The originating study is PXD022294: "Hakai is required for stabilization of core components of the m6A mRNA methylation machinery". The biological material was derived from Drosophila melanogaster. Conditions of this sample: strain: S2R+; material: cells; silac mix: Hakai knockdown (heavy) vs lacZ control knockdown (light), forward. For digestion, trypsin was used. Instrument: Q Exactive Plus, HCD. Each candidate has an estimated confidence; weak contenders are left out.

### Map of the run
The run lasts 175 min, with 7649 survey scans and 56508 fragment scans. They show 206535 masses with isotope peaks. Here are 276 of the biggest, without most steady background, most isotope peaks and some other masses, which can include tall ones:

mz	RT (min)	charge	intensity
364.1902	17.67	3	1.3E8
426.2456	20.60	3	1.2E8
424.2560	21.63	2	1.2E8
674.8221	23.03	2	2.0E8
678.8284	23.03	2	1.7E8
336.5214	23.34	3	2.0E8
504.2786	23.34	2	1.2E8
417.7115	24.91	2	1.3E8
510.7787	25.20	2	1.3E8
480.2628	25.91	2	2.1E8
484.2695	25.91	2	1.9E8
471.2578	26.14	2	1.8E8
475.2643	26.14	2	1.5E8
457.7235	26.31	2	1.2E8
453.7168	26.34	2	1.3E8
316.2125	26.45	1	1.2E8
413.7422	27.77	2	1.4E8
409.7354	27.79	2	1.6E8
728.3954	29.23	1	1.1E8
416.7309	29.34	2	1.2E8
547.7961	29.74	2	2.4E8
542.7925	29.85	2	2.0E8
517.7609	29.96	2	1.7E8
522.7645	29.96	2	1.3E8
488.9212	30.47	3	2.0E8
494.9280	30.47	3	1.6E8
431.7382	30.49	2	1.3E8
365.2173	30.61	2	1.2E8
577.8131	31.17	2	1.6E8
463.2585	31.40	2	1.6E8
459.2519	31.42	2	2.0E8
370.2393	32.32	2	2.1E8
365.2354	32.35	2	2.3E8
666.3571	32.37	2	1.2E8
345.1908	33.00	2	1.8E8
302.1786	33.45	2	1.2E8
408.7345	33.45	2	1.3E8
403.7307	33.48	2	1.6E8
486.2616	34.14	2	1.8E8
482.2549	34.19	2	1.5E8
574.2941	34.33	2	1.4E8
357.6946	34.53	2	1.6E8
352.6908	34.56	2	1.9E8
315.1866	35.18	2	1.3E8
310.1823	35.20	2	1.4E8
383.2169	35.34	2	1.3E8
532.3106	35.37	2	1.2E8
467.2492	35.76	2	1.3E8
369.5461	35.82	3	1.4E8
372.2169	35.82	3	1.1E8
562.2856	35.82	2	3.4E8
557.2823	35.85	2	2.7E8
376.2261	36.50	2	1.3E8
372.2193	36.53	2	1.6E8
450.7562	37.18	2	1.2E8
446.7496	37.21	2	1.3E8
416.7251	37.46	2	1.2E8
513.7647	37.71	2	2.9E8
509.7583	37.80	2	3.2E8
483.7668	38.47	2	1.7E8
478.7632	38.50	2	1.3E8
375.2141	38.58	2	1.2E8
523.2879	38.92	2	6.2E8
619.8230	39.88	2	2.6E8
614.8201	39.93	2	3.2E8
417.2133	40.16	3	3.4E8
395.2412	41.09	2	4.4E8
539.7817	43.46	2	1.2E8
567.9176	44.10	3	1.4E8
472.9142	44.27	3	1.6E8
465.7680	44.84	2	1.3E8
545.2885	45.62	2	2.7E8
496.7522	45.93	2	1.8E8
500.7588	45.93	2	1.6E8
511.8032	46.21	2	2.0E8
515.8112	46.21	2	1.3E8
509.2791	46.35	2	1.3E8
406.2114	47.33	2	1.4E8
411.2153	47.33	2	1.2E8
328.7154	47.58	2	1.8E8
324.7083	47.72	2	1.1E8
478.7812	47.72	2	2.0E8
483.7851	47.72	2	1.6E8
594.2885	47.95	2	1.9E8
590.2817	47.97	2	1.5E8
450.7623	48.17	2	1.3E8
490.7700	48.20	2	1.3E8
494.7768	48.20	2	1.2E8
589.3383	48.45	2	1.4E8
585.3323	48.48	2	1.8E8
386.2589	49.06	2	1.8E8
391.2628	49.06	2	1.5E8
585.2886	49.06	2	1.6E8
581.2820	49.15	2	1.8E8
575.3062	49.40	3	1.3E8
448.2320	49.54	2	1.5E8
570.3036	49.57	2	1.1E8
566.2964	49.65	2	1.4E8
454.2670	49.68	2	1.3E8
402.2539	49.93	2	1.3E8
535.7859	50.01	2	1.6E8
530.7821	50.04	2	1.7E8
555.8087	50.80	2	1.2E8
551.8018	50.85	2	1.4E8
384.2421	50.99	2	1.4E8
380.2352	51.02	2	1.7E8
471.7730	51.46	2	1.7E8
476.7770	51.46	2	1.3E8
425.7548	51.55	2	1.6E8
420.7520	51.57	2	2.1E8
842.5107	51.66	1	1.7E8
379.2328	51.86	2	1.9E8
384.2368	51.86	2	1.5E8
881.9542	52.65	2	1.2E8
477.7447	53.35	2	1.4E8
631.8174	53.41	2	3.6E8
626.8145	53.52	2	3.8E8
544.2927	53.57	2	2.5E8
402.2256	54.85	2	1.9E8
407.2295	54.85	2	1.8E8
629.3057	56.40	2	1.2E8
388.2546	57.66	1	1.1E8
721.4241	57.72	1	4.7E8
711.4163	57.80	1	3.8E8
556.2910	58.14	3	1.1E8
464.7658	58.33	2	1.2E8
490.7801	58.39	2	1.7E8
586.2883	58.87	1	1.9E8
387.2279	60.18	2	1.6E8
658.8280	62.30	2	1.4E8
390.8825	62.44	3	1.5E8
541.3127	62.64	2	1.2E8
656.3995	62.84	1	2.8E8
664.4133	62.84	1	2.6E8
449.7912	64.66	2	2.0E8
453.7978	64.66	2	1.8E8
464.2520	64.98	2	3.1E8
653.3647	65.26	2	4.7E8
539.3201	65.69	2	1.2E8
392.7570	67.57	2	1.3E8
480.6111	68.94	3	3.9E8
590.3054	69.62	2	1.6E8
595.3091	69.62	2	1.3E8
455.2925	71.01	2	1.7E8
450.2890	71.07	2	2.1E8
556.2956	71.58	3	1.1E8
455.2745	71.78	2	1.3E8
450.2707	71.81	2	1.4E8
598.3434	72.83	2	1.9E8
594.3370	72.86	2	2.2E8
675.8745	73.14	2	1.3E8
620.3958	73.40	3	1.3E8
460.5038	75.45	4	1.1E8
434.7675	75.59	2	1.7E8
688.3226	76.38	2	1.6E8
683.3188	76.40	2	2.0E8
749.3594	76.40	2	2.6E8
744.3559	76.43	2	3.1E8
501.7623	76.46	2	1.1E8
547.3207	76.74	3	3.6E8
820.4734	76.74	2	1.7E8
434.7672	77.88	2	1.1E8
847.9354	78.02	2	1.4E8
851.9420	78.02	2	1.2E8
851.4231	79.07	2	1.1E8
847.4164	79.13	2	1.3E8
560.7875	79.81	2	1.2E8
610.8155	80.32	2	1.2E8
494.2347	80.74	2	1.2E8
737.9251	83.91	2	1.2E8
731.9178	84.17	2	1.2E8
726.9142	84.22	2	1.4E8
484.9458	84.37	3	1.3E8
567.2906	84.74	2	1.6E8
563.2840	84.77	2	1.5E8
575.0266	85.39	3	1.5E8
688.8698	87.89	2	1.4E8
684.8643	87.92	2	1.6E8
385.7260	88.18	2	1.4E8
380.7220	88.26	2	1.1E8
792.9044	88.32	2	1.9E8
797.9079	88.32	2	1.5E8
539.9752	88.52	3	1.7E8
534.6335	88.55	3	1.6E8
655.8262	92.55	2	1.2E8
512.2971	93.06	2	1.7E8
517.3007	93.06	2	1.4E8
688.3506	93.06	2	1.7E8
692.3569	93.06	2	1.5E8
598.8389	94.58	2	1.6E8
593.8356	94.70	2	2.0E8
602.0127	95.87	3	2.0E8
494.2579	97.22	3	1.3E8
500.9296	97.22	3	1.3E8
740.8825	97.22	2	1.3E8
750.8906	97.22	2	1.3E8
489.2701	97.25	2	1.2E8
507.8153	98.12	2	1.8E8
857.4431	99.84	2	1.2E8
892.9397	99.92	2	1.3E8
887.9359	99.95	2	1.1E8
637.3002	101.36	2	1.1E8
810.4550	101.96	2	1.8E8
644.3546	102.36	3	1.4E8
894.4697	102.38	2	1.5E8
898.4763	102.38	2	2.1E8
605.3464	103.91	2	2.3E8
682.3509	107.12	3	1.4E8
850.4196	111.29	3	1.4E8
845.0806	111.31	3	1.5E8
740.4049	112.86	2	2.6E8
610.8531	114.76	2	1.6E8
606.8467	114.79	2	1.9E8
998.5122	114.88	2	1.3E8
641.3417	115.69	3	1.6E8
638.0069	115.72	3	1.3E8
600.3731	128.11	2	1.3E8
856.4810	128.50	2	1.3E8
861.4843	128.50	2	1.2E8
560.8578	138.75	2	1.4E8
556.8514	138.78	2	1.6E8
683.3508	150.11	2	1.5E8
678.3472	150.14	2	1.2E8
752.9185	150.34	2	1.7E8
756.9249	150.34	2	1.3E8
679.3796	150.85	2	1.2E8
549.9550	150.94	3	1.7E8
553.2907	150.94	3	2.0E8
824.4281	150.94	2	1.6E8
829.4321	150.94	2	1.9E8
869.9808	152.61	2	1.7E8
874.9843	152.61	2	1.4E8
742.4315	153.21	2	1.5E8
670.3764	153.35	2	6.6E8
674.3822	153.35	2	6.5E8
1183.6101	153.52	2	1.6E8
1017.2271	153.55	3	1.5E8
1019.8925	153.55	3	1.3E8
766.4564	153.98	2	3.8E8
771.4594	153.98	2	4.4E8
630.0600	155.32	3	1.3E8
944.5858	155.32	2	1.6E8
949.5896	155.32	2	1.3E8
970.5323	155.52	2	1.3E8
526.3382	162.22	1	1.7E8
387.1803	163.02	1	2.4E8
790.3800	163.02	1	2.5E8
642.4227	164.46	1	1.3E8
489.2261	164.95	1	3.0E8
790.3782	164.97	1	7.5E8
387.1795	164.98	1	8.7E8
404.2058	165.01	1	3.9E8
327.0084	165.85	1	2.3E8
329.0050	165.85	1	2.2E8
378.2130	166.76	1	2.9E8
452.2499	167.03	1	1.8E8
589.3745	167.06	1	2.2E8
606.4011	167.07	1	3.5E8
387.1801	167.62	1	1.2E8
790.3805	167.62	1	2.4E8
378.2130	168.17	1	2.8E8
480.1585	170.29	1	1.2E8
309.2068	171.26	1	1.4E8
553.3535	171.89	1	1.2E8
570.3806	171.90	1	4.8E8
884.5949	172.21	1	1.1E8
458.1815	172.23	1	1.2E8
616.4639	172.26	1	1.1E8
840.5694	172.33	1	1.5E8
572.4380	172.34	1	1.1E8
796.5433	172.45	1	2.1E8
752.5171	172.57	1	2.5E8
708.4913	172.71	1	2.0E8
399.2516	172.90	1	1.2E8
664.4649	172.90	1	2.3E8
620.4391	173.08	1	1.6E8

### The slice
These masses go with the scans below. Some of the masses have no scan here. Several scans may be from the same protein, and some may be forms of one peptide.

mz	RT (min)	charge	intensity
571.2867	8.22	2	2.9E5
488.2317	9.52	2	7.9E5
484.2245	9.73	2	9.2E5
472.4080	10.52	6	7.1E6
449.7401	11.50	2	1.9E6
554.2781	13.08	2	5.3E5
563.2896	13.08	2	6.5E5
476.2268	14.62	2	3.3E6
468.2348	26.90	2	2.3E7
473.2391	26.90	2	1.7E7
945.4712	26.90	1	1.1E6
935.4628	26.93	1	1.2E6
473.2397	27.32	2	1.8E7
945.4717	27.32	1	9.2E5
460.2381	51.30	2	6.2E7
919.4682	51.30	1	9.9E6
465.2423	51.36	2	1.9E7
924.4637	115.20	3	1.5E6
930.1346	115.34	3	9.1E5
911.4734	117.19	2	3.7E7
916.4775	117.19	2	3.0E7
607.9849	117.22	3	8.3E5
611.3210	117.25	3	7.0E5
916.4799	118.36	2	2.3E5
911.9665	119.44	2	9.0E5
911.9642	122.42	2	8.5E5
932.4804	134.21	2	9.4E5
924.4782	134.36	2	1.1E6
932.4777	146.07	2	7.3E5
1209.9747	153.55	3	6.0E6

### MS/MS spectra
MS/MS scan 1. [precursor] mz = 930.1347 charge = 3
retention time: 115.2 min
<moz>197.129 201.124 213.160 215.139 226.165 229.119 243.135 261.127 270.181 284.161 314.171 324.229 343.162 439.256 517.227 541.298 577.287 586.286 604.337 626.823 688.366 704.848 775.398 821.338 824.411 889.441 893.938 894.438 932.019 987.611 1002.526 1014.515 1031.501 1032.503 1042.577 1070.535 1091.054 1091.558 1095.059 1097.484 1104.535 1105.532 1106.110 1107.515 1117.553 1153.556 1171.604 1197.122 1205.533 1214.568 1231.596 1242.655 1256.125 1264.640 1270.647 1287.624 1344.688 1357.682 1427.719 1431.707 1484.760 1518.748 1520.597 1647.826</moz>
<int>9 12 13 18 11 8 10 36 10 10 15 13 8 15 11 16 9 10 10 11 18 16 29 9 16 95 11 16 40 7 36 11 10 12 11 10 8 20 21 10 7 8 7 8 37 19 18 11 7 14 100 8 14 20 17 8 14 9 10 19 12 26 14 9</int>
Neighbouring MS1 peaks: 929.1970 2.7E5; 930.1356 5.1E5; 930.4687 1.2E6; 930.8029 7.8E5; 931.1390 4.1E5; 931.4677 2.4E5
First choice: IM(+15.99)QDTDTK(+8.01)ITVSSINDINSFNLER(+10.01)
Confidence: confident
Peak assignments: 314.171 is y2+ | 541.298 is y4+ | 688.366 is y5+ | 775.398 is y6+ | 889.441 is y7+ | 1002.526 is y8+ | 1117.553 is y9+ | 1231.596 is y10+ | 1344.688 is y11+ | 1431.707 is y12+ | 1518.748 is y13+ | 1264.640 is y22++ | 261.127 is b2+ | 821.338 is b7+ | 1070.535 is b9+ | 586.286 is b10++ | 1270.647 is b11+ | 1357.682 is b12+ | 893.938 is b16++ | 1214.568 is y10-NH3+ | 1256.125 is y22-NH3++ | 197.129 is b2-CH4SO+ | 1153.556 is b10-H2O+ | 577.287 is b10-H2O++ | 626.823 is b11-H2O++ | 1242.655 is a11+ | 201.124 is int(TV) | 215.139 is int(IT) | 229.119 is int(DI) | 243.135 is int(LE) | 343.162 is int(IND) | 894.438 is b16++ M+1

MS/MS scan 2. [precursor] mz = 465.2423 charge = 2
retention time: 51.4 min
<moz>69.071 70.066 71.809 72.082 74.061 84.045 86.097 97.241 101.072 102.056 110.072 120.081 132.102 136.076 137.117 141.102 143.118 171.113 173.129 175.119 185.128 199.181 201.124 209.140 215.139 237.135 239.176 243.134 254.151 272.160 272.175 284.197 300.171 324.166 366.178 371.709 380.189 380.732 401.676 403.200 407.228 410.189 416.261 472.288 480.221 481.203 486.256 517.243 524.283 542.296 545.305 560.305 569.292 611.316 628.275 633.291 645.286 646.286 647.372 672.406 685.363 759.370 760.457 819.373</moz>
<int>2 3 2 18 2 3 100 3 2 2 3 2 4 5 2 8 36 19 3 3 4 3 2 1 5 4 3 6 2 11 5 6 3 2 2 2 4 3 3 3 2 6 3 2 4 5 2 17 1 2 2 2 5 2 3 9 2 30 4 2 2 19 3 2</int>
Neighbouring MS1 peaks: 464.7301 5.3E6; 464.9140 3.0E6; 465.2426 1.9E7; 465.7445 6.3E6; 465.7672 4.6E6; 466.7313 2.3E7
First choice: GLIENMSR(+10.01)
Confidence: confident
Peak assignments: 185.128 is y1+ | 272.160 is y2+ | 403.200 is y3+ | 517.243 is y4+ | 646.286 is y5+ | 759.370 is y6+ | 380.189 is y6++ | 171.113 is b2+ | 284.197 is b3+ | 254.151 is y2-H2O+ | 628.275 is y5-H2O+ | 143.118 is a2+ | 215.139 is int(IE-CO) | 243.134 is int(IE) | 84.045 is imm. E-H2O | 86.097 is imm. L/I | 102.056 is imm. E

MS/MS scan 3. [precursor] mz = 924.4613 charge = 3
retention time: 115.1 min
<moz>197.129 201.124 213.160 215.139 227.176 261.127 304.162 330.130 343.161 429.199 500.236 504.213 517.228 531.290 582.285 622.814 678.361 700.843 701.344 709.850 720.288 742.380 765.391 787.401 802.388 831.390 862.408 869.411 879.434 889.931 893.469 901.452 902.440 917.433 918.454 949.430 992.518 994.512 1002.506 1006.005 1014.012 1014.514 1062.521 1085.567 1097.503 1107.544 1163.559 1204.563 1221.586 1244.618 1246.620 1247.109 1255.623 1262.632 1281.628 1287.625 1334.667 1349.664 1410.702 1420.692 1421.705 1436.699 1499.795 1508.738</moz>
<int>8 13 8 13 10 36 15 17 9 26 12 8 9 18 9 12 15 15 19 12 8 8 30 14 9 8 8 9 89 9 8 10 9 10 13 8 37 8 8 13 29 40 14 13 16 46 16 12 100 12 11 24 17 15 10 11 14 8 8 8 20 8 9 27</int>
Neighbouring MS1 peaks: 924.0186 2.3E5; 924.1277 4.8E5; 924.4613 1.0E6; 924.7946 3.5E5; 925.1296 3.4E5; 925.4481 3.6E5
First choice: IM(+15.99)QDTDTKITVSSINDINSFNLER with an M+1 precursor
Confidence: confident
Peak assignments: 304.162 is y2+ | 531.290 is y4+ | 678.361 is y5+ | 765.391 is y6+ | 879.434 is y7+ | 992.518 is y8+ | 1107.544 is y9+ | 1221.586 is y10+ | 1334.667 is y11+ | 1421.705 is y12+ | 1508.738 is y13+ | 1255.623 is y22++ | 261.127 is b2+ | 504.213 is b4+ | 720.288 is b6+ | 949.430 is b8+ | 1062.521 is b9+ | 1163.559 is b10+ | 582.285 is b10++ | 1262.632 is b11+ | 1349.664 is b12+ | 1436.699 is b13+ | 889.931 is b16++ | 862.408 is y7-NH3+ | 1204.563 is y10-NH3+ | 1246.620 is y22-H2O++ | 1247.109 is y22-NH3++ | 197.129 is b2-CH4SO+ | 1244.618 is b11-H2O+ | 622.814 is b11-H2O++ | 709.850 is b13-H2O++ | 918.454 is parent-NH3+++ | 201.124 is int(TV) | 215.139 is int(IT) | 343.161 is int(IND)

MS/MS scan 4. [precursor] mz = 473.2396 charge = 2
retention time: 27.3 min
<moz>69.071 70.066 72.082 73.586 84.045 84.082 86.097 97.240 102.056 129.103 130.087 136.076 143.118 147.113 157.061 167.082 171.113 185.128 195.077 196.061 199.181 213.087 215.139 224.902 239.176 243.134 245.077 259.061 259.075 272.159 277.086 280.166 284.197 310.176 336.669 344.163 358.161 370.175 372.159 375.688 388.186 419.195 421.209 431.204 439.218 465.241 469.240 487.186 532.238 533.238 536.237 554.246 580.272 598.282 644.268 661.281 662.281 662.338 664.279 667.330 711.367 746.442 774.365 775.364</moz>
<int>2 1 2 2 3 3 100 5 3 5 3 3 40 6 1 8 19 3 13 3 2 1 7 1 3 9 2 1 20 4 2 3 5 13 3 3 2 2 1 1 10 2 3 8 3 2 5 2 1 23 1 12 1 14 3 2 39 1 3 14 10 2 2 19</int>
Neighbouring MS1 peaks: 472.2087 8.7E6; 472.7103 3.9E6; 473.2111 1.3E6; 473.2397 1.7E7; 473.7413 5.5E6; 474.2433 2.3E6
Relative to scan 2, this peptide measures about 15.99 Da heavier. The peaks in common include that scan's b2+, b3+, y1+ and y2+. Shifted by that mass, divided by the ion's charge: that scan's y3+ to 419.195, y4+ to 533.238, y5+ to 662.281, y6+ to 775.364, y6++ to 388.186.
First choice: GLIENM(+15.99)SR(+10.01)
Confidence: confident
Peak assignments: 185.128 is y1+ | 272.159 is y2+ | 419.195 is y3+ | 533.238 is y4+ | 662.281 is y5+ | 775.364 is y6+ | 388.186 is y6++ | 171.113 is b2+ | 284.197 is b3+ | 469.240 is y4-CH4SO+ | 598.282 is y5-CH4SO+ | 644.268 is y5-H2O+ | 711.367 is y6-CH4SO+ | 143.118 is a2+ | 215.139 is int(IE-CO) | 243.134 is int(IE) | 84.045 is imm. E-H2O | 86.097 is imm. L/I | 102.056 is imm. E

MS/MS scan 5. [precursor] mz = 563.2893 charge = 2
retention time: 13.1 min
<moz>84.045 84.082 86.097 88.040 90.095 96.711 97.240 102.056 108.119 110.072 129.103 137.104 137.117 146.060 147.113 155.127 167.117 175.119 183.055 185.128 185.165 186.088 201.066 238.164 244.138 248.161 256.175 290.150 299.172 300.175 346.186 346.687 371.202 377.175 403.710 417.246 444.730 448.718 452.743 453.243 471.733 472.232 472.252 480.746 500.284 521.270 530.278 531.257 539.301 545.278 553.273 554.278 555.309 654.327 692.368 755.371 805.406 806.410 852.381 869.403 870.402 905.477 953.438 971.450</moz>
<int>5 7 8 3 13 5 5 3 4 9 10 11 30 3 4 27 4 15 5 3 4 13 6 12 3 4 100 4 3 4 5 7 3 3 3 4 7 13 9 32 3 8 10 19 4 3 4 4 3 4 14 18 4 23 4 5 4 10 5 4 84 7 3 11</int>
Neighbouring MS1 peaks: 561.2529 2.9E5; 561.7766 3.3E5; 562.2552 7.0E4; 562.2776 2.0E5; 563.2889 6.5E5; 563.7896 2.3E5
First choice: R(+10.01)IMQDTDTK(+8.01)
Confidence: confident
Peak assignments: 155.127 is y1+ | 256.175 is y2+ | 371.202 is y3+ | 472.252 is y4+ | 539.301 is b4+ | 654.327 is b5+ | 755.371 is b6+ | 870.402 is b7+ | 971.450 is b8+ | 137.117 is y1-H2O+ | 238.164 is y2-H2O+ | 953.438 is b8-H2O+ | 554.278 is parent-H2O++ | 84.045 is imm. Q-NH3 | 86.097 is imm. L/I | 88.040 is imm. D

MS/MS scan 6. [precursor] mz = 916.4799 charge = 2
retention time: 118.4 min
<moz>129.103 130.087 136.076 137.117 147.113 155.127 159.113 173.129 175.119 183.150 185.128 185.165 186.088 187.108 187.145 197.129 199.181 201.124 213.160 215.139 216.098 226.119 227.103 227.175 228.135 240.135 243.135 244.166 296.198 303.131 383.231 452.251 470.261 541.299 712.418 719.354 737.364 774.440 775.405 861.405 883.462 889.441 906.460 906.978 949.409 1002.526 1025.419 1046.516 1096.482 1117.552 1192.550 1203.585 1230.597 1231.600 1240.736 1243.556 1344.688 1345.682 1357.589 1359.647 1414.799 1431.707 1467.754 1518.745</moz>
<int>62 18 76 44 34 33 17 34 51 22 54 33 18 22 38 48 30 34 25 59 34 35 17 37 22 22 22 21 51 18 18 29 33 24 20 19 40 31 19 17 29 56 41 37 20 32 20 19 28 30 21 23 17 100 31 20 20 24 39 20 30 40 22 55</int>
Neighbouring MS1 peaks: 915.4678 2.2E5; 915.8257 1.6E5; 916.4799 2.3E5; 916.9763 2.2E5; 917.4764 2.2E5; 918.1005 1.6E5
Against scan 1, the neutral mass is about 956.44 Da lighter. The peaks in common include that scan's y6+, y7+, y8+, y9+, y10+, y11+, y12+ and y13+.
First choice: ITVSSINDINSFNLER(+10.01)
Confidence: confident
Peak assignments: 185.128 is y1+ | 541.299 is y4+ | 775.405 is y6+ | 889.441 is y7+ | 1002.526 is y8+ | 1117.552 is y9+ | 1231.600 is y10+ | 1344.688 is y11+ | 1431.707 is y12+ | 1518.745 is y13+ | 215.139 is b2+ | 197.129 is b2-H2O+ | 296.198 is b3-H2O+ | 383.231 is b4-H2O+ | 470.261 is b5-H2O+ | 187.145 is a2+ | 1345.682 is y11+ M+1

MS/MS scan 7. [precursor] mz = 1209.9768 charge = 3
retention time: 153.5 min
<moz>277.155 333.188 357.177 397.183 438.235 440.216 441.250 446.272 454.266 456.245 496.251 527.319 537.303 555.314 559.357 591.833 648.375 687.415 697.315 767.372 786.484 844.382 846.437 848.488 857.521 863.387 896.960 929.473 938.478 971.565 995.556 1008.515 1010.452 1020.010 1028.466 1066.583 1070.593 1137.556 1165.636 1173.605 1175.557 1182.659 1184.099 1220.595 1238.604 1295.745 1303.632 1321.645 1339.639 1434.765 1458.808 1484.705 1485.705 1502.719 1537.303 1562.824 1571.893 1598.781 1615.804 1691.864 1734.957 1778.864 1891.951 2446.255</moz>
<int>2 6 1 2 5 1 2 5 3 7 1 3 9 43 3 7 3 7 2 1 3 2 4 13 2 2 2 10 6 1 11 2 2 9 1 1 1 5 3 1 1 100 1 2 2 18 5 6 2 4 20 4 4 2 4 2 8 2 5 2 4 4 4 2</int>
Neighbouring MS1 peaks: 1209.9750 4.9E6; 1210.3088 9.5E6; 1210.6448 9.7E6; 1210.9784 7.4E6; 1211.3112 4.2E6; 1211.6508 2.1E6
First choice: TPASVVPPVFPNDLQETTYLYIPNNAVGAIIGTR
Confidence: confident
Peak assignments: 333.188 is y3+ | 446.272 is y4+ | 559.357 is y5+ | 687.415 is y7+ | 786.484 is y8+ | 857.521 is y9+ | 971.565 is y10+ | 1182.659 is y12+ | 591.833 is y12++ | 1295.745 is y13+ | 648.375 is y13++ | 1458.808 is y14+ | 1571.893 is y15+ | 1734.957 is y16+ | 1537.303 is y28++ | 357.177 is b4+ | 456.245 is b5+ | 555.314 is b6+ | 848.488 is b9+ | 995.556 is b10+ | 1434.765 is b14+ | 1562.824 is b15+ | 1691.864 is b16+ | 2446.255 is b22+ | 1165.636 is y12-NH3+ | 438.235 is b5-H2O+ | 537.303 is b6-H2O+ | 527.319 is a6+ | 277.155 is int(YL) | 397.183 is int(PNNA) | 440.216 is int(YLY) | 441.250 is int(PPVF) | 454.266 is int(PASVV) | 496.251 is int(PNNAV) | 697.315 is int(PNDLQE)

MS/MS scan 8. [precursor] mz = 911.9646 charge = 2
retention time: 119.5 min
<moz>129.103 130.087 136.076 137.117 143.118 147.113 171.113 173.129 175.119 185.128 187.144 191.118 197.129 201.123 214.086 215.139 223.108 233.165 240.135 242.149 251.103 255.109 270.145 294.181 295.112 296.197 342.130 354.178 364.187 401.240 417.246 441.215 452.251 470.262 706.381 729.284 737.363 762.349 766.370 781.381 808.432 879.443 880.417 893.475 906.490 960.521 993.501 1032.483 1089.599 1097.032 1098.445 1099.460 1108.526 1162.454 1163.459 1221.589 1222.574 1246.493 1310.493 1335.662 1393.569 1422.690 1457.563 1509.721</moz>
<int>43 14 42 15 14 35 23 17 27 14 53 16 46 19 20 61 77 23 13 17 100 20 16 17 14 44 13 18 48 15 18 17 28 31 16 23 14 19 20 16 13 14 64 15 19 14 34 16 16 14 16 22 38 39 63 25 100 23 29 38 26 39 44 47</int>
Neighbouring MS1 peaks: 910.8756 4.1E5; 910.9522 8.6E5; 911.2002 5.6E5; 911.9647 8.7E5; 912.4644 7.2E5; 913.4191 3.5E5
Compared with scan 6, this peptide measures about 9.03 Da lighter. Recurring here: scan 6's b2+. Shifted by that mass: that scan's y6+ to 766.370, y7+ to 880.417, y8+ to 993.501, y9+ to 1108.526, y10+ to 1222.574.
First choice: ITVSSINDINSFN(+0.98)LER
Confidence: fairly confident
Peak assignments: 175.119 is y1+ | 417.246 is y3+ | 766.370 is y6+ | 880.417 is y7+ | 993.501 is y8+ | 1108.526 is y9+ | 1222.574 is y10+ | 1335.662 is y11+ | 1422.690 is y12+ | 1509.721 is y13+ | 215.139 is b2+ | 401.240 is b4+ | 197.129 is b2-H2O+ | 296.197 is b3-H2O+ | 470.262 is b5-H2O+ | 187.144 is a2+

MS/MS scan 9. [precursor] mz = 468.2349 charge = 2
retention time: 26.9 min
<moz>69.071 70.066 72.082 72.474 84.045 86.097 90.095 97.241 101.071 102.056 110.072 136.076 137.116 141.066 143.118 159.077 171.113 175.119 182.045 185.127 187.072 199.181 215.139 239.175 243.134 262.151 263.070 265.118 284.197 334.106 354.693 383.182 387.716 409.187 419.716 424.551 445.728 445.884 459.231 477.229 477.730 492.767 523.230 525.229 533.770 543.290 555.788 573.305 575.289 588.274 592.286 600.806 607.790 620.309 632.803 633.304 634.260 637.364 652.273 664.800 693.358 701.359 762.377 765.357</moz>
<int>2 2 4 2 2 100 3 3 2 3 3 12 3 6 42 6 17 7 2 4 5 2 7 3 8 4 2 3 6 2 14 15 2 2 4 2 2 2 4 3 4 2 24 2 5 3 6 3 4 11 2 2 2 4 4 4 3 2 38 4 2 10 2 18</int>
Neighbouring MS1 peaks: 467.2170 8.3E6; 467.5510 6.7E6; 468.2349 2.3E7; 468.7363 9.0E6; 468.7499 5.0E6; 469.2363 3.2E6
Compared with scan 4, this peptide measures about 10.01 Da lighter. The peaks in common include scan 4's b2+ and b3+. Moved by the same mass: that scan's y1+ to 175.119, y2+ to 262.151, y3+ to 409.187, y4+ to 523.230, y5+ to 652.273.
First choice: GLIENM(+15.99)SR
Confidence: confident
Peak assignments: 175.119 is y1+ | 262.151 is y2+ | 409.187 is y3+ | 523.230 is y4+ | 652.273 is y5+ | 765.357 is y6+ | 383.182 is y6++ | 171.113 is b2+ | 284.197 is b3+ | 588.274 is y5-CH4SO+ | 634.260 is y5-H2O+ | 701.359 is y6-CH4SO+ | 143.118 is a2+ | 459.231 is parent-H2O++ | 215.139 is int(IE-CO) | 243.134 is int(IE) | 84.045 is imm. E-H2O | 86.097 is imm. L/I | 102.056 is imm. E

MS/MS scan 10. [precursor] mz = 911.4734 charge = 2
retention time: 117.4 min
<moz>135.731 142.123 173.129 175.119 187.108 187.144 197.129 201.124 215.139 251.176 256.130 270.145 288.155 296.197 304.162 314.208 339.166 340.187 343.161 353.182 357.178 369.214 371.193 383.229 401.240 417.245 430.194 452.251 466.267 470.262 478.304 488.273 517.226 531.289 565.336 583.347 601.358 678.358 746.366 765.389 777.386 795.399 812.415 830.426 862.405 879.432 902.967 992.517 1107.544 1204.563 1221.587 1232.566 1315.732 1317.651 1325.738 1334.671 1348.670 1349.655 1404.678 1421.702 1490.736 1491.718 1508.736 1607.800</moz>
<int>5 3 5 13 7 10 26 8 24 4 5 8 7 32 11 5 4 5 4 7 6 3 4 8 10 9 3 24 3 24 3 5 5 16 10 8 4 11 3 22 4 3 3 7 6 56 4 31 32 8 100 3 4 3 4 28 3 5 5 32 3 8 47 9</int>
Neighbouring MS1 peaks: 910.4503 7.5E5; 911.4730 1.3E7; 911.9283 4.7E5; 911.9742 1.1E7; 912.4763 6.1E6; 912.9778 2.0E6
Compared with scan 8, the neutral mass is about 0.98 Da lighter. Shared peaks include scan 8's b2+, b4+, y1+ and y3+. Shifted by that mass: that scan's y6+ to 765.389, y7+ to 879.432, y8+ to 992.517, y9+ to 1107.544, y10+ to 1221.587.
First choice: ITVSSINDINSFNLER
Confidence: confident
Peak assignments: 175.119 is y1+ | 304.162 is y2+ | 417.245 is y3+ | 531.289 is y4+ | 678.358 is y5+ | 765.389 is y6+ | 879.432 is y7+ | 992.517 is y8+ | 1107.544 is y9+ | 1221.587 is y10+ | 1334.671 is y11+ | 1421.702 is y12+ | 1508.736 is y13+ | 1607.800 is y14+ | 215.139 is b2+ | 314.208 is b3+ | 401.240 is b4+ | 488.273 is b5+ | 601.358 is b6+ | 830.426 is b8+ | 862.405 is y7-NH3+ | 1204.563 is y10-NH3+ | 1317.651 is y11-NH3+ | 1404.678 is y12-NH3+ | 1490.736 is y13-H2O+ | 1491.718 is y13-NH3+ | 795.399 is y14-H2O++ | 197.129 is b2-H2O+ | 296.197 is b3-H2O+ | 383.229 is b4-H2O+ | 470.262 is b5-H2O+ | 583.347 is b6-H2O+ | 812.415 is b8-H2O+ | 187.144 is a2+ | 173.129 is int(TV-CO) | 187.108 is int(VS) | 201.124 is int(TV) | 270.145 is int(TVS-H2O) | 288.155 is int(TVS) | 339.166 is int(NLE-H2O) | 343.161 is int(IND) | 357.178 is int(NLE) | 430.194 is int(SIND)

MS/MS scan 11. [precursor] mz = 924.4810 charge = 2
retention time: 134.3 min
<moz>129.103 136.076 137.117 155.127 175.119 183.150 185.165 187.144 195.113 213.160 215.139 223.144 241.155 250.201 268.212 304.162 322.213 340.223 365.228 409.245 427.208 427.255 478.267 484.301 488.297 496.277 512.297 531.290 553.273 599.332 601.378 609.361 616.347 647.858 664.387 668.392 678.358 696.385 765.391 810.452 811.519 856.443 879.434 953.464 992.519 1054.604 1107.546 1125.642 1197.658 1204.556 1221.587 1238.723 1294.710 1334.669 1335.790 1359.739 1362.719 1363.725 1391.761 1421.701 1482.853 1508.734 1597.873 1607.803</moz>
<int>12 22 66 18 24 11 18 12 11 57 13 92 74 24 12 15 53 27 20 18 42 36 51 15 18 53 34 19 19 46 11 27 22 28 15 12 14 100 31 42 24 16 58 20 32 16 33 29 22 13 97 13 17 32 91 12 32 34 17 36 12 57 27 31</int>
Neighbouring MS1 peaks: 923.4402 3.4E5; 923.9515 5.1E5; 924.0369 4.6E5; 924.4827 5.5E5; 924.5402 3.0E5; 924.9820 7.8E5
Relative to scan 10, this peptide measures about 26.02 Da heavier. Recurring here: that scan's y7+, y8+, y9+, y10+, y11+, y12+, y13+ and y14+. Shifted by that mass: scan 10's b2+ to 241.155, b3+ to 340.223, b4+ to 427.255, b8+ to 856.443.
First choice: (+26.02)-ITVSSINDINSFNLER
Confidence: fairly confident
Peak assignments: 175.119 is y1+ | 304.162 is y2+ | 531.290 is y4+ | 678.358 is y5+ | 765.391 is y6+ | 879.434 is y7+ | 992.519 is y8+ | 1107.546 is y9+ | 1221.587 is y10+ | 1334.669 is y11+ | 1421.701 is y12+ | 1508.734 is y13+ | 1607.803 is y14+ | 241.155 is b2+ | 340.223 is b3+ | 427.255 is b4+ | 856.443 is b8+ | 1204.556 is y10-NH3+ | 223.144 is b2-H2O+ | 322.213 is b3-H2O+ | 409.245 is b4-H2O+ | 496.277 is b5-H2O+ | 609.361 is b6-H2O+ | 213.160 is a2+

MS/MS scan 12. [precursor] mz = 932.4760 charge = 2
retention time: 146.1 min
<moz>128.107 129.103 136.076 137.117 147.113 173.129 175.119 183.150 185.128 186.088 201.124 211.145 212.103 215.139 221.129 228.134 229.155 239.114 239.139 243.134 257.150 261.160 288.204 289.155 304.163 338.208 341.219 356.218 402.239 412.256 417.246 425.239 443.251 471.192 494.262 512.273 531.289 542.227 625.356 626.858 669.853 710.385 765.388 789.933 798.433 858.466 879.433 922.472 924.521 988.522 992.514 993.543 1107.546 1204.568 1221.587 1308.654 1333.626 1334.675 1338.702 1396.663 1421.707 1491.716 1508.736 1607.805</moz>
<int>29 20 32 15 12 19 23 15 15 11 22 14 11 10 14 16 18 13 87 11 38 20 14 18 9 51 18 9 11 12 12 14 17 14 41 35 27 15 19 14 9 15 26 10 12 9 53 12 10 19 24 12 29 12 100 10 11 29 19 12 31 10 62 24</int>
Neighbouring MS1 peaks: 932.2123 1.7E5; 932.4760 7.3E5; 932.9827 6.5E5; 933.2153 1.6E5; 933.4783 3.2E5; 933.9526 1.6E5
Relative to scan 10, the neutral mass is about 42.01 Da heavier. Recurring here: that scan's y7+, y8+, y9+, y10+, y11+, y12+, y13+ and y14+. Shifted by that mass: that scan's b2+ to 257.150, b3+ to 356.218, b4+ to 443.251.
First choice: (+42.01)-ITVSSINDINSFNLER
Confidence: fairly confident
Peak assignments: 175.119 is y1+ | 304.163 is y2+ | 417.246 is y3+ | 531.289 is y4+ | 765.388 is y6+ | 879.433 is y7+ | 992.514 is y8+ | 1107.546 is y9+ | 1221.587 is y10+ | 1334.675 is y11+ | 1421.707 is y12+ | 1508.736 is y13+ | 1607.805 is y14+ | 257.150 is b2+ | 356.218 is b3+ | 443.251 is b4+ | 1204.568 is y10-NH3+ | 1491.716 is y13-NH3+ | 239.139 is b2-H2O+ | 338.208 is b3-H2O+ | 425.239 is b4-H2O+ | 512.273 is b5-H2O+ | 625.356 is b6-H2O+ | 128.107 is a1+ | 229.155 is a2+ | 173.129 is int(TV-CO) | 201.124 is int(TV) | 215.139 is int(LE-CO) | 228.134 is int(IN) | 243.134 is int(LE)

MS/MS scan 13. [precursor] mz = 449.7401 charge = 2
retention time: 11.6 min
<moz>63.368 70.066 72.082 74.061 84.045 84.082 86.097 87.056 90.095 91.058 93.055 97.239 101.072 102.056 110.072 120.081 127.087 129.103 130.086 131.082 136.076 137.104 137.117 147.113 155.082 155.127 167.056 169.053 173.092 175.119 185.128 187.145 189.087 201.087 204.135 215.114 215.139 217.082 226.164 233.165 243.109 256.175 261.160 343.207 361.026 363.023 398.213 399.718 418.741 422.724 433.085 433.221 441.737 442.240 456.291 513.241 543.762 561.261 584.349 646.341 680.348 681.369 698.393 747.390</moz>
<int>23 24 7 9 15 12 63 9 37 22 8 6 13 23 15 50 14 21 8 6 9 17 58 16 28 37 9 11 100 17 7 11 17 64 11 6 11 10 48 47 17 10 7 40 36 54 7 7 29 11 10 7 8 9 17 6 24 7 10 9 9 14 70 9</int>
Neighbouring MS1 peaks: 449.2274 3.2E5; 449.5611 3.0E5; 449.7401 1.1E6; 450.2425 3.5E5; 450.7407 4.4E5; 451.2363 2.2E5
First choice: AENQISTK(+8.01)
Confidence: confident
Peak assignments: 155.127 is y1+ | 256.175 is y2+ | 343.207 is y3+ | 456.291 is y4+ | 584.349 is y5+ | 698.393 is y6+ | 201.087 is b2+ | 137.117 is y1-H2O+ | 681.369 is y6-NH3+ | 173.092 is a2+ | 74.061 is imm. T | 84.045 is imm. E-H2O | 86.097 is imm. L/I | 87.056 is imm. N | 101.072 is imm. Q | 102.056 is imm. E

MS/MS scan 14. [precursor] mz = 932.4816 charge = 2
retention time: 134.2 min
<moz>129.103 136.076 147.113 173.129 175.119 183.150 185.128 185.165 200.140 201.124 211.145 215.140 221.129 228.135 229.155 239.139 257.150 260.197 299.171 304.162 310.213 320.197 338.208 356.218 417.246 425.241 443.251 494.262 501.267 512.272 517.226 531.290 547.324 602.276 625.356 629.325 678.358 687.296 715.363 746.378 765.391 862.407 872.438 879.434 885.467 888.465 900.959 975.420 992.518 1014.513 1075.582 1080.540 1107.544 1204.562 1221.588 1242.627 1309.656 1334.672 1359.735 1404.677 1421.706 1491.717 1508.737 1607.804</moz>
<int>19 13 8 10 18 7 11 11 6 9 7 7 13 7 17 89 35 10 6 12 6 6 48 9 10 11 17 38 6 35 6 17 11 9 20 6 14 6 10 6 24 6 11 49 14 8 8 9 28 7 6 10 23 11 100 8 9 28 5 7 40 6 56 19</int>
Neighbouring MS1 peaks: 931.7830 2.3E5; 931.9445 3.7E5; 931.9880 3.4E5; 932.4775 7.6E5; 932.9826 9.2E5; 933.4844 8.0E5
Same precursor as scan 12, but 12 min earlier. Recurring here: scan 12's y7+, y8+, y9+, y10+, y11+, y12+, y13+ and y14+.
First choice: (+42.01)-ITVSSINDINSFNLER
Confidence: fairly confident
Peak assignments: 175.119 is y1+ | 304.162 is y2+ | 417.246 is y3+ | 531.290 is y4+ | 678.358 is y5+ | 765.391 is y6+ | 879.434 is y7+ | 992.518 is y8+ | 1107.544 is y9+ | 1221.588 is y10+ | 1334.672 is y11+ | 1421.706 is y12+ | 1508.737 is y13+ | 1607.804 is y14+ | 257.150 is b2+ | 356.218 is b3+ | 443.251 is b4+ | 872.438 is b8+ | 862.407 is y7-NH3+ | 1204.562 is y10-NH3+ | 1404.677 is y12-NH3+ | 1491.717 is y13-NH3+ | 239.139 is b2-H2O+ | 338.208 is b3-H2O+ | 425.241 is b4-H2O+ | 512.272 is b5-H2O+ | 625.356 is b6-H2O+ | 229.155 is a2+ | 173.129 is int(TV-CO) | 200.140 is int(IN-CO) | 201.124 is int(TV) | 228.135 is int(IN)

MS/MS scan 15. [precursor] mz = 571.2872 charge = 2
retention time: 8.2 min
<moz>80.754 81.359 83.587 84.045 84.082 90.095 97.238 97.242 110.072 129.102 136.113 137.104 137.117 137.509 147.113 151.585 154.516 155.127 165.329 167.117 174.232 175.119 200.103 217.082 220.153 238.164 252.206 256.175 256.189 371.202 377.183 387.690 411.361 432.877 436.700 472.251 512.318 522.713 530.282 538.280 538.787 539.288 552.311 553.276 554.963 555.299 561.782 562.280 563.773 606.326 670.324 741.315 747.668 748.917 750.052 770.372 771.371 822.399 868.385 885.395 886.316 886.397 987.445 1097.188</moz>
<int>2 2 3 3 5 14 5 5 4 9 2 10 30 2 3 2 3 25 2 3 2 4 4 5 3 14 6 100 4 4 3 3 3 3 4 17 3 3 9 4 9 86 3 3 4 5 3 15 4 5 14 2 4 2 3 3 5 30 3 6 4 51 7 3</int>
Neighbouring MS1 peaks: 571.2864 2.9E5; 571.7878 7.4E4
Compared with scan 5, the neutral mass is about 16.00 Da heavier. The peaks in common include scan 5's y1+, y2+, y3+ and y4+. Moved by the same mass: that scan's b4+ to 555.299, b5+ to 670.324, b6+ to 771.371, b7+ to 886.397, b8+ to 987.445.
First choice: R(+10.01)IM(+15.99)QDTDTK(+8.01)
Confidence: confident
Peak assignments: 155.127 is y1+ | 256.175 is y2+ | 371.202 is y3+ | 472.251 is y4+ | 555.299 is b4+ | 670.324 is b5+ | 771.371 is b6+ | 886.397 is b7+ | 987.445 is b8+ | 137.117 is y1-H2O+ | 238.164 is y2-H2O+ | 606.326 is b5-CH4SO+ | 377.183 is b6-H2O++ | 822.399 is b7-CH4SO+ | 868.385 is b7-H2O+ | 252.206 is a2+ | 539.288 is parent-CH4SO++ | 562.280 is parent-H2O++ | 217.082 is int(DT) | 84.045 is imm. Q-NH3

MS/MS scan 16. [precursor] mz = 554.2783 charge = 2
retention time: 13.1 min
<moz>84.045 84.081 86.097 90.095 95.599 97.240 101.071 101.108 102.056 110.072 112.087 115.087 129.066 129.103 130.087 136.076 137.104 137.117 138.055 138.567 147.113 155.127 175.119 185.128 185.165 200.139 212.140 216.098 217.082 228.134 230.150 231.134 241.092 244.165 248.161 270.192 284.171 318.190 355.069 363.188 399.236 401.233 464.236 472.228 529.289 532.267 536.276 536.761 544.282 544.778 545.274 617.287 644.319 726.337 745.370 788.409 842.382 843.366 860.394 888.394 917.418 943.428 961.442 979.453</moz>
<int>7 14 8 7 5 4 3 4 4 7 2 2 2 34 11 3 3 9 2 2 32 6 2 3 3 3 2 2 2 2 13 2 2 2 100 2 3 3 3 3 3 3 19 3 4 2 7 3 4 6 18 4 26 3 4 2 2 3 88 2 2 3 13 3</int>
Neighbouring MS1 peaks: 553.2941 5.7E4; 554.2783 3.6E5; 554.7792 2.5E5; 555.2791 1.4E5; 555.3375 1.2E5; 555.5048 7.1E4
First choice: RIMQDTDTK
Confidence: confident
Peak assignments: 147.113 is y1+ | 248.161 is y2+ | 363.188 is y3+ | 464.236 is y4+ | 270.192 is b2+ | 401.233 is b3+ | 529.289 is b4+ | 644.319 is b5+ | 745.370 is b6+ | 860.394 is b7+ | 961.442 is b8+ | 129.103 is y1-H2O+ | 130.087 is y1-NH3+ | 230.150 is y2-H2O+ | 231.134 is y2-NH3+ | 842.382 is b7-H2O+ | 843.366 is b7-NH3+ | 943.428 is b8-H2O+ | 545.274 is parent-H2O++ | 217.082 is int(DT) | 84.045 is imm. Q-NH3 | 84.081 is imm. K-NH3 | 86.097 is imm. L/I | 101.071 is imm. Q | 101.108 is imm. K | 112.087 is imm. R-NH3

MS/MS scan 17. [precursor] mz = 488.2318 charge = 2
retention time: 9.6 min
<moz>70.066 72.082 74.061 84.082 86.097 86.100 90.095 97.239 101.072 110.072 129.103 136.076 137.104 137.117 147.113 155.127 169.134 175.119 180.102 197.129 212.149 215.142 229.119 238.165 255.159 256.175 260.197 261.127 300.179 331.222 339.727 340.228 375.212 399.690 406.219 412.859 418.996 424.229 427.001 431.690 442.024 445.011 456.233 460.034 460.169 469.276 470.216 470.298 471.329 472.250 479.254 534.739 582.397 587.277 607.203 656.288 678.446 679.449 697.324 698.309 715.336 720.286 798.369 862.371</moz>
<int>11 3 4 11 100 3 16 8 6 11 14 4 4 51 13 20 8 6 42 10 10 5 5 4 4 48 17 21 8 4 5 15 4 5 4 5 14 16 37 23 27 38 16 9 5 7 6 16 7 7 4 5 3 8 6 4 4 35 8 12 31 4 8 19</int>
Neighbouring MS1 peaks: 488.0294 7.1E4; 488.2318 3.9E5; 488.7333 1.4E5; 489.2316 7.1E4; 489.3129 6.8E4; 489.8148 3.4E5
Against scan 15, this peptide measures about 166.11 Da lighter. Recurring here: scan 15's y1+, y2+ and y4+. Shifted by that mass: scan 15's b7+ to 720.286 (b6+ here).
First choice: IM(+15.99)QDTDTK(+8.01)
Confidence: confident
Peak assignments: 155.127 is y1+ | 256.175 is y2+ | 472.250 is y4+ | 587.277 is y5+ | 715.336 is y6+ | 862.371 is y7+ | 431.690 is y7++ | 261.127 is b2+ | 720.286 is b6+ | 137.117 is y1-H2O+ | 238.165 is y2-H2O+ | 697.324 is y6-H2O+ | 698.309 is y6-NH3+ | 798.369 is y7-CH4SO+ | 399.690 is y7-CH4SO++ | 197.129 is b2-CH4SO+ | 656.288 is b6-CH4SO+ | 456.233 is parent-CH4SO++ | 460.169 is int(QDTD) | 74.061 is imm. T | 86.097 is imm. L/I | 101.072 is imm. Q

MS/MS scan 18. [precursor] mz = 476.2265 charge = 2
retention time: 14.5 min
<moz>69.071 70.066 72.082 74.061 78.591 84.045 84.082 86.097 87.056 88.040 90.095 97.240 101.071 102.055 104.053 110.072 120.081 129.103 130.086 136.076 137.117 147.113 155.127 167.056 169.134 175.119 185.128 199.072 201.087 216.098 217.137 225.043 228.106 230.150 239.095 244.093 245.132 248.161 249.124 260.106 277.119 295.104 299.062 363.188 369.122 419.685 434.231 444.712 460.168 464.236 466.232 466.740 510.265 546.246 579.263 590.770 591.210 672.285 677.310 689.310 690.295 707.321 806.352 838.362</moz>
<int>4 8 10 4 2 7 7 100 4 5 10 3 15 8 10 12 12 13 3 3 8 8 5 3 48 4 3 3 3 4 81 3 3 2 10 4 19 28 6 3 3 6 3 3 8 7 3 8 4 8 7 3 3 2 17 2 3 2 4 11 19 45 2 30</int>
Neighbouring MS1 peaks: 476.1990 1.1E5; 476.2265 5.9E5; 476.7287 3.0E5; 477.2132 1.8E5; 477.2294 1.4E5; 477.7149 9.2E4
Against scan 16, this peptide measures about 156.10 Da lighter. Recurring here: that scan's y1+, y2+, y3+ and y4+. Moved by the same mass: scan 16's b3+ to 245.132 (b2+ here).
First choice: IMQDTDTK
Confidence: confident
Peak assignments: 147.113 is y1+ | 248.161 is y2+ | 363.188 is y3+ | 464.236 is y4+ | 579.263 is y5+ | 707.321 is y6+ | 838.362 is y7+ | 419.685 is y7++ | 245.132 is b2+ | 129.103 is y1-H2O+ | 130.086 is y1-NH3+ | 230.150 is y2-H2O+ | 689.310 is y6-H2O+ | 690.295 is y6-NH3+ | 217.137 is a2+ | 216.098 is int(QD-CO) | 244.093 is int(QD) | 260.106 is int(MQ) | 460.168 is int(QDTD) | 74.061 is imm. T | 84.045 is imm. Q-NH3 | 84.082 is imm. K-NH3 | 86.097 is imm. L/I | 88.040 is imm. D | 101.071 is imm. Q | 104.053 is imm. M

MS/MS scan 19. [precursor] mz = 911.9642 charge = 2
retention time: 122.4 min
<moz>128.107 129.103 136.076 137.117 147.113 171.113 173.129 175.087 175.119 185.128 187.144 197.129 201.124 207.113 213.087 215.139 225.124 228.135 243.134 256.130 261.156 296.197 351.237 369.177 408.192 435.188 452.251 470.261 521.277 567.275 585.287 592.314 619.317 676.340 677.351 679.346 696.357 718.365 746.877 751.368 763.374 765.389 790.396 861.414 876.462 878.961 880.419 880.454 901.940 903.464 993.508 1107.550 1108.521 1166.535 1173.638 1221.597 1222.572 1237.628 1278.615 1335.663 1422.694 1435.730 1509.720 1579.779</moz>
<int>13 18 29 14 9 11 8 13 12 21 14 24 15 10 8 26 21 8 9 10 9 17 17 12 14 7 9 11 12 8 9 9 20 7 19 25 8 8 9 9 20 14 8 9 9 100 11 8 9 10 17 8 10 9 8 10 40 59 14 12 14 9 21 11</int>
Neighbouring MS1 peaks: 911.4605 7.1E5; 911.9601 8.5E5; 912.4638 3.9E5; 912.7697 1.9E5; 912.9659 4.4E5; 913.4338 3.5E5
Same precursor as scan 8, but 3 min later. A modification may sit on another residue here, which would move the fragments between the two sites. The peaks in common include that scan's y1+, y7+, y8+, y9+, y10+, y11+, y12+ and y13+.
First choice: ITVSSINDIN(+0.98)SFNLER
Confidence: fairly confident
Other contenders: ITVSSINDINSFN(+0.98)LER (doubtful)
The doubt is over which residue is modified.
Peak assignments, taking the likeliest candidate: 175.119 is y1+ | 765.389 is y6+ | 880.419 is y7+ | 993.508 is y8+ | 1108.521 is y9+ | 1222.572 is y10+ | 1335.663 is y11+ | 1422.694 is y12+ | 1509.720 is y13+ | 215.139 is b2+ | 197.129 is b2-H2O+ | 296.197 is b3-H2O+ | 470.261 is b5-H2O+ | 187.144 is a2+

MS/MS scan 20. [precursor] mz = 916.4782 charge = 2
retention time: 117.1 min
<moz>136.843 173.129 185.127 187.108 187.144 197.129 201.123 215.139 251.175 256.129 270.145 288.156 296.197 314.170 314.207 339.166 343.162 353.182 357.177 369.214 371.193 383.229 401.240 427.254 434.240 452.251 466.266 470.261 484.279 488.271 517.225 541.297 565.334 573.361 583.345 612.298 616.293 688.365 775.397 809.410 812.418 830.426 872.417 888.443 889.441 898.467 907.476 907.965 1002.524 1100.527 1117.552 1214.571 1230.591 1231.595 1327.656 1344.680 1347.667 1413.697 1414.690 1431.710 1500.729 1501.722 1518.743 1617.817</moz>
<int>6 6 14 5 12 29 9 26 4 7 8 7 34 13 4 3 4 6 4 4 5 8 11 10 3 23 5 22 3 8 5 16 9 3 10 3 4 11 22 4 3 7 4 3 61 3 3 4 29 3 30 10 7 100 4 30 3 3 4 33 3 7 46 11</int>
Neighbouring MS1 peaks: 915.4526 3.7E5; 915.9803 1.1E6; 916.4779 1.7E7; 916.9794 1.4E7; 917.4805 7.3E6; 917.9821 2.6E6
Same precursor as scan 6. Recurring here: that scan's y6+, y7+, y8+, y9+, y10+, y11+, y12+ and y13+.
First choice: ITVSSINDINSFNLER(+10.01)
Confidence: confident
Peak assignments: 185.127 is y1+ | 314.170 is y2+ | 427.254 is y3+ | 541.297 is y4+ | 688.365 is y5+ | 775.397 is y6+ | 889.441 is y7+ | 1002.524 is y8+ | 1117.552 is y9+ | 1231.595 is y10+ | 1344.680 is y11+ | 1431.710 is y12+ | 1518.743 is y13+ | 1617.817 is y14+ | 809.410 is y14++ | 215.139 is b2+ | 314.207 is b3+ | 401.240 is b4+ | 488.271 is b5+ | 830.426 is b8+ | 872.417 is y7-NH3+ | 1100.527 is y9-NH3+ | 1214.571 is y10-NH3+ | 1327.656 is y11-NH3+ | 1413.697 is y12-H2O+ | 1414.690 is y12-NH3+ | 1500.729 is y13-H2O+ | 1501.722 is y13-NH3+ | 197.129 is b2-H2O+ | 296.197 is b3-H2O+ | 383.229 is b4-H2O+ | 470.261 is b5-H2O+ | 583.345 is b6-H2O+ | 812.418 is b8-H2O+ | 187.144 is a2+ | 907.476 is parent-H2O++ | 907.965 is parent-NH3++ | 173.129 is int(TV-CO) | 187.108 is int(VS) | 201.123 is int(TV) | 270.145 is int(TVS-H2O) | 288.156 is int(TVS) | 339.166 is int(NLE-H2O) | 343.162 is int(IND) | 357.177 is int(NLE)

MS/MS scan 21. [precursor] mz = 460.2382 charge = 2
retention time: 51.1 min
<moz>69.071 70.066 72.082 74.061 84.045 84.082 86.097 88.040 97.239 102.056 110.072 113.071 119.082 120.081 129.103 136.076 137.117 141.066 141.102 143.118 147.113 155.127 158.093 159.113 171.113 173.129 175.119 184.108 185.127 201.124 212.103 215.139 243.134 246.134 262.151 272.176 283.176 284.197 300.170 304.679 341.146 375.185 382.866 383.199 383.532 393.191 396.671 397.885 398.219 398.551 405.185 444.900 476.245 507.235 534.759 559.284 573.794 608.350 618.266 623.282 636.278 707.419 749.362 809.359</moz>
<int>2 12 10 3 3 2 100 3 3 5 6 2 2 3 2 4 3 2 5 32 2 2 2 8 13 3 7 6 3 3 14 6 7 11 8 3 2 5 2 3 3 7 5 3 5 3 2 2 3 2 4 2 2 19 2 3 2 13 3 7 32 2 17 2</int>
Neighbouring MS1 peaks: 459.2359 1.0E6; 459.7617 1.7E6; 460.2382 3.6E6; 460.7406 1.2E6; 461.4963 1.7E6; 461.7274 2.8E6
Relative to scan 2, this peptide measures about 10.01 Da lighter. The peaks in common include scan 2's b2+ and b3+. Moved by the same mass: that scan's y1+ to 175.119, y2+ to 262.151, y3+ to 393.191, y4+ to 507.235, y5+ to 636.278.
First choice: GLIENMSR
Confidence: confident
Peak assignments: 175.119 is y1+ | 262.151 is y2+ | 393.191 is y3+ | 507.235 is y4+ | 636.278 is y5+ | 749.362 is y6+ | 375.185 is y6++ | 171.113 is b2+ | 284.197 is b3+ | 158.093 is y1-NH3+ | 618.266 is y5-H2O+ | 143.118 is a2+ | 215.139 is int(IE-CO) | 243.134 is int(IE) | 84.045 is imm. E-H2O | 86.097 is imm. L/I | 102.056 is imm. E

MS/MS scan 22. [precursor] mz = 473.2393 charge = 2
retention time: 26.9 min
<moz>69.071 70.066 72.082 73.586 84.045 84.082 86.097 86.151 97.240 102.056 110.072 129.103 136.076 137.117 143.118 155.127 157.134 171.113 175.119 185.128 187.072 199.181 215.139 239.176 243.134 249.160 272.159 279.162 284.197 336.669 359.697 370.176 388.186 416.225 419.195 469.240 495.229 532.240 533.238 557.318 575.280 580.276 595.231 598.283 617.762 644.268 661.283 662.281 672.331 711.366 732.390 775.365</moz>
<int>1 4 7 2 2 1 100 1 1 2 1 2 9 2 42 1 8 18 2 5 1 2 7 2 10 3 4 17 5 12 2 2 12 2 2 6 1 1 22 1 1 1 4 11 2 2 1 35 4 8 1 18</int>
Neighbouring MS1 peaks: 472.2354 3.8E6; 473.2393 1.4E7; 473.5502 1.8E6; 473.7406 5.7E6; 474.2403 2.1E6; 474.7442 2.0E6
Same precursor as scan 4 and at about the same time. Shared peaks include that scan's b3+, y1+, y2+, y3+, y4+, y5+, y6+ and y6++.
First choice: GLIENM(+15.99)SR(+10.01)
Confidence: confident
Peak assignments: 185.128 is y1+ | 272.159 is y2+ | 419.195 is y3+ | 533.238 is y4+ | 662.281 is y5+ | 775.365 is y6+ | 388.186 is y6++ | 171.113 is b2+ | 284.197 is b3+ | 469.240 is y4-CH4SO+ | 598.283 is y5-CH4SO+ | 644.268 is y5-H2O+ | 711.366 is y6-CH4SO+ | 143.118 is a2+ | 215.139 is int(IE-CO) | 243.134 is int(IE) | 84.045 is imm. E-H2O | 86.097 is imm. L/I | 102.056 is imm. E

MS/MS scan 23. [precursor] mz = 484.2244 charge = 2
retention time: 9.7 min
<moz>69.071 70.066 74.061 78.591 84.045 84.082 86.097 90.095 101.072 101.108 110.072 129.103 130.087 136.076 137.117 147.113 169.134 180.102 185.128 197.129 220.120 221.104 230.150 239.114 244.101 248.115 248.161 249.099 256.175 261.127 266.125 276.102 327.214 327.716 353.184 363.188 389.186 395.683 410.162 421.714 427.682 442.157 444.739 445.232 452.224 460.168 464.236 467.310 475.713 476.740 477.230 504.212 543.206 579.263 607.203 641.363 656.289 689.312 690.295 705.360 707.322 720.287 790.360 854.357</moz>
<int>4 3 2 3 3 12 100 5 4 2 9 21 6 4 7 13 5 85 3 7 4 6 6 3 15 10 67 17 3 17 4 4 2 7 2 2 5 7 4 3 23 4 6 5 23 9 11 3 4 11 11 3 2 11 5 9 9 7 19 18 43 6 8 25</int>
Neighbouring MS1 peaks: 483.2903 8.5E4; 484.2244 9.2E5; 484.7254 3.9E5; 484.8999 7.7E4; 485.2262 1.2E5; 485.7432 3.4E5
Compared with scan 17, the neutral mass is about 8.01 Da lighter. Shared peaks include that scan's b2+ and b6+. Shifted by that mass: that scan's y1+ to 147.113, y2+ to 248.161, y4+ to 464.236, y5+ to 579.263, y6+ to 707.322.
First choice: IM(+15.99)QDTDTK
Confidence: confident
Peak assignments: 147.113 is y1+ | 248.161 is y2+ | 363.188 is y3+ | 464.236 is y4+ | 579.263 is y5+ | 707.322 is y6+ | 854.357 is y7+ | 427.682 is y7++ | 261.127 is b2+ | 389.186 is b3+ | 504.212 is b4+ | 720.287 is b6+ | 129.103 is y1-H2O+ | 130.087 is y1-NH3+ | 230.150 is y2-H2O+ | 689.312 is y6-H2O+ | 690.295 is y6-NH3+ | 790.360 is y7-CH4SO+ | 395.683 is y7-CH4SO++ | 197.129 is b2-CH4SO+ | 656.289 is b6-CH4SO+ | 452.224 is parent-CH4SO++ | 475.713 is parent-NH3++ | 276.102 is int(M(+15.99)Q) | 460.168 is int(QDTD) | 74.061 is imm. T | 84.045 is imm. Q-NH3 | 84.082 is imm. K-NH3 | 86.097 is imm. L/I | 101.072 is imm. Q | 101.108 is imm. K

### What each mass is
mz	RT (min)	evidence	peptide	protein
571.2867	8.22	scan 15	R(+10.01)IM(+15.99)QDTDTK(+8.01)	Imp
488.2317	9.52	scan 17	IM(+15.99)QDTDTK(+8.01)	Imp
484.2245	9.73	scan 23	IM(+15.99)QDTDTK	Imp
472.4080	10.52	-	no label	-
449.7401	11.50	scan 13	AENQISTK(+8.01)	Imp
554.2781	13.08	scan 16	RIMQDTDTK	Imp
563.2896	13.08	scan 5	R(+10.01)IMQDTDTK(+8.01)	Imp
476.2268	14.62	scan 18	IMQDTDTK	Imp
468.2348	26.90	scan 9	GLIENM(+15.99)SR	Imp
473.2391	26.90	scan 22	GLIENM(+15.99)SR(+10.01)	Imp
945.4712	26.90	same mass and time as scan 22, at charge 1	GLIENM(+15.99)SR(+10.01)	Imp
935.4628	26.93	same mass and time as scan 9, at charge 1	GLIENM(+15.99)SR	Imp
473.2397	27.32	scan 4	GLIENM(+15.99)SR(+10.01)	Imp
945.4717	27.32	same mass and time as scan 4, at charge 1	GLIENM(+15.99)SR(+10.01)	Imp
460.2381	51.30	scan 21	GLIENMSR	Imp
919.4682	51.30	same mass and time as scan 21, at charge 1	GLIENMSR	Imp
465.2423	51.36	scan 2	GLIENMSR(+10.01)	Imp
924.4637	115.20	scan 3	IM(+15.99)QDTDTKITVSSINDINSFNLER with an M+1 precursor	Imp
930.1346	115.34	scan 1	IM(+15.99)QDTDTK(+8.01)ITVSSINDINSFNLER(+10.01)	Imp
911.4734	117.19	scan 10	ITVSSINDINSFNLER	Imp
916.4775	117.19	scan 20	ITVSSINDINSFNLER(+10.01)	Imp
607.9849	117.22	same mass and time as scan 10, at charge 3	ITVSSINDINSFNLER	Imp
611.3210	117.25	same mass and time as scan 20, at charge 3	ITVSSINDINSFNLER(+10.01)	Imp
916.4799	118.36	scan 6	ITVSSINDINSFNLER(+10.01)	Imp
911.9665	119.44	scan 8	ITVSSINDINSFN(+0.98)LER	Imp
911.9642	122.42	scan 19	ITVSSINDIN(+0.98)SFNLER (site uncertain)	Imp
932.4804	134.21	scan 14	(+42.01)-ITVSSINDINSFNLER	Imp
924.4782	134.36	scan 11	(+26.02)-ITVSSINDINSFNLER	Imp
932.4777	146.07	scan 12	(+42.01)-ITVSSINDINSFNLER	Imp
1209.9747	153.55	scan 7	TPASVVPPVFPNDLQETTYLYIPNNAVGAIIGTR	Imp

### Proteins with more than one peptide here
- Scans 1, 2, 3, 4, 5, 6, 7, 8, 9, 10, 11, 12, 13, 14, 15, 16, 17, 18, 19, 20, 21, 22 and 23: 7 peptides of IGF-II mRNA-binding protein, isoform K (Imp, Q0KHU2). These scans cover residues 247-271, 277-292 and 346-379 of its 631 residues.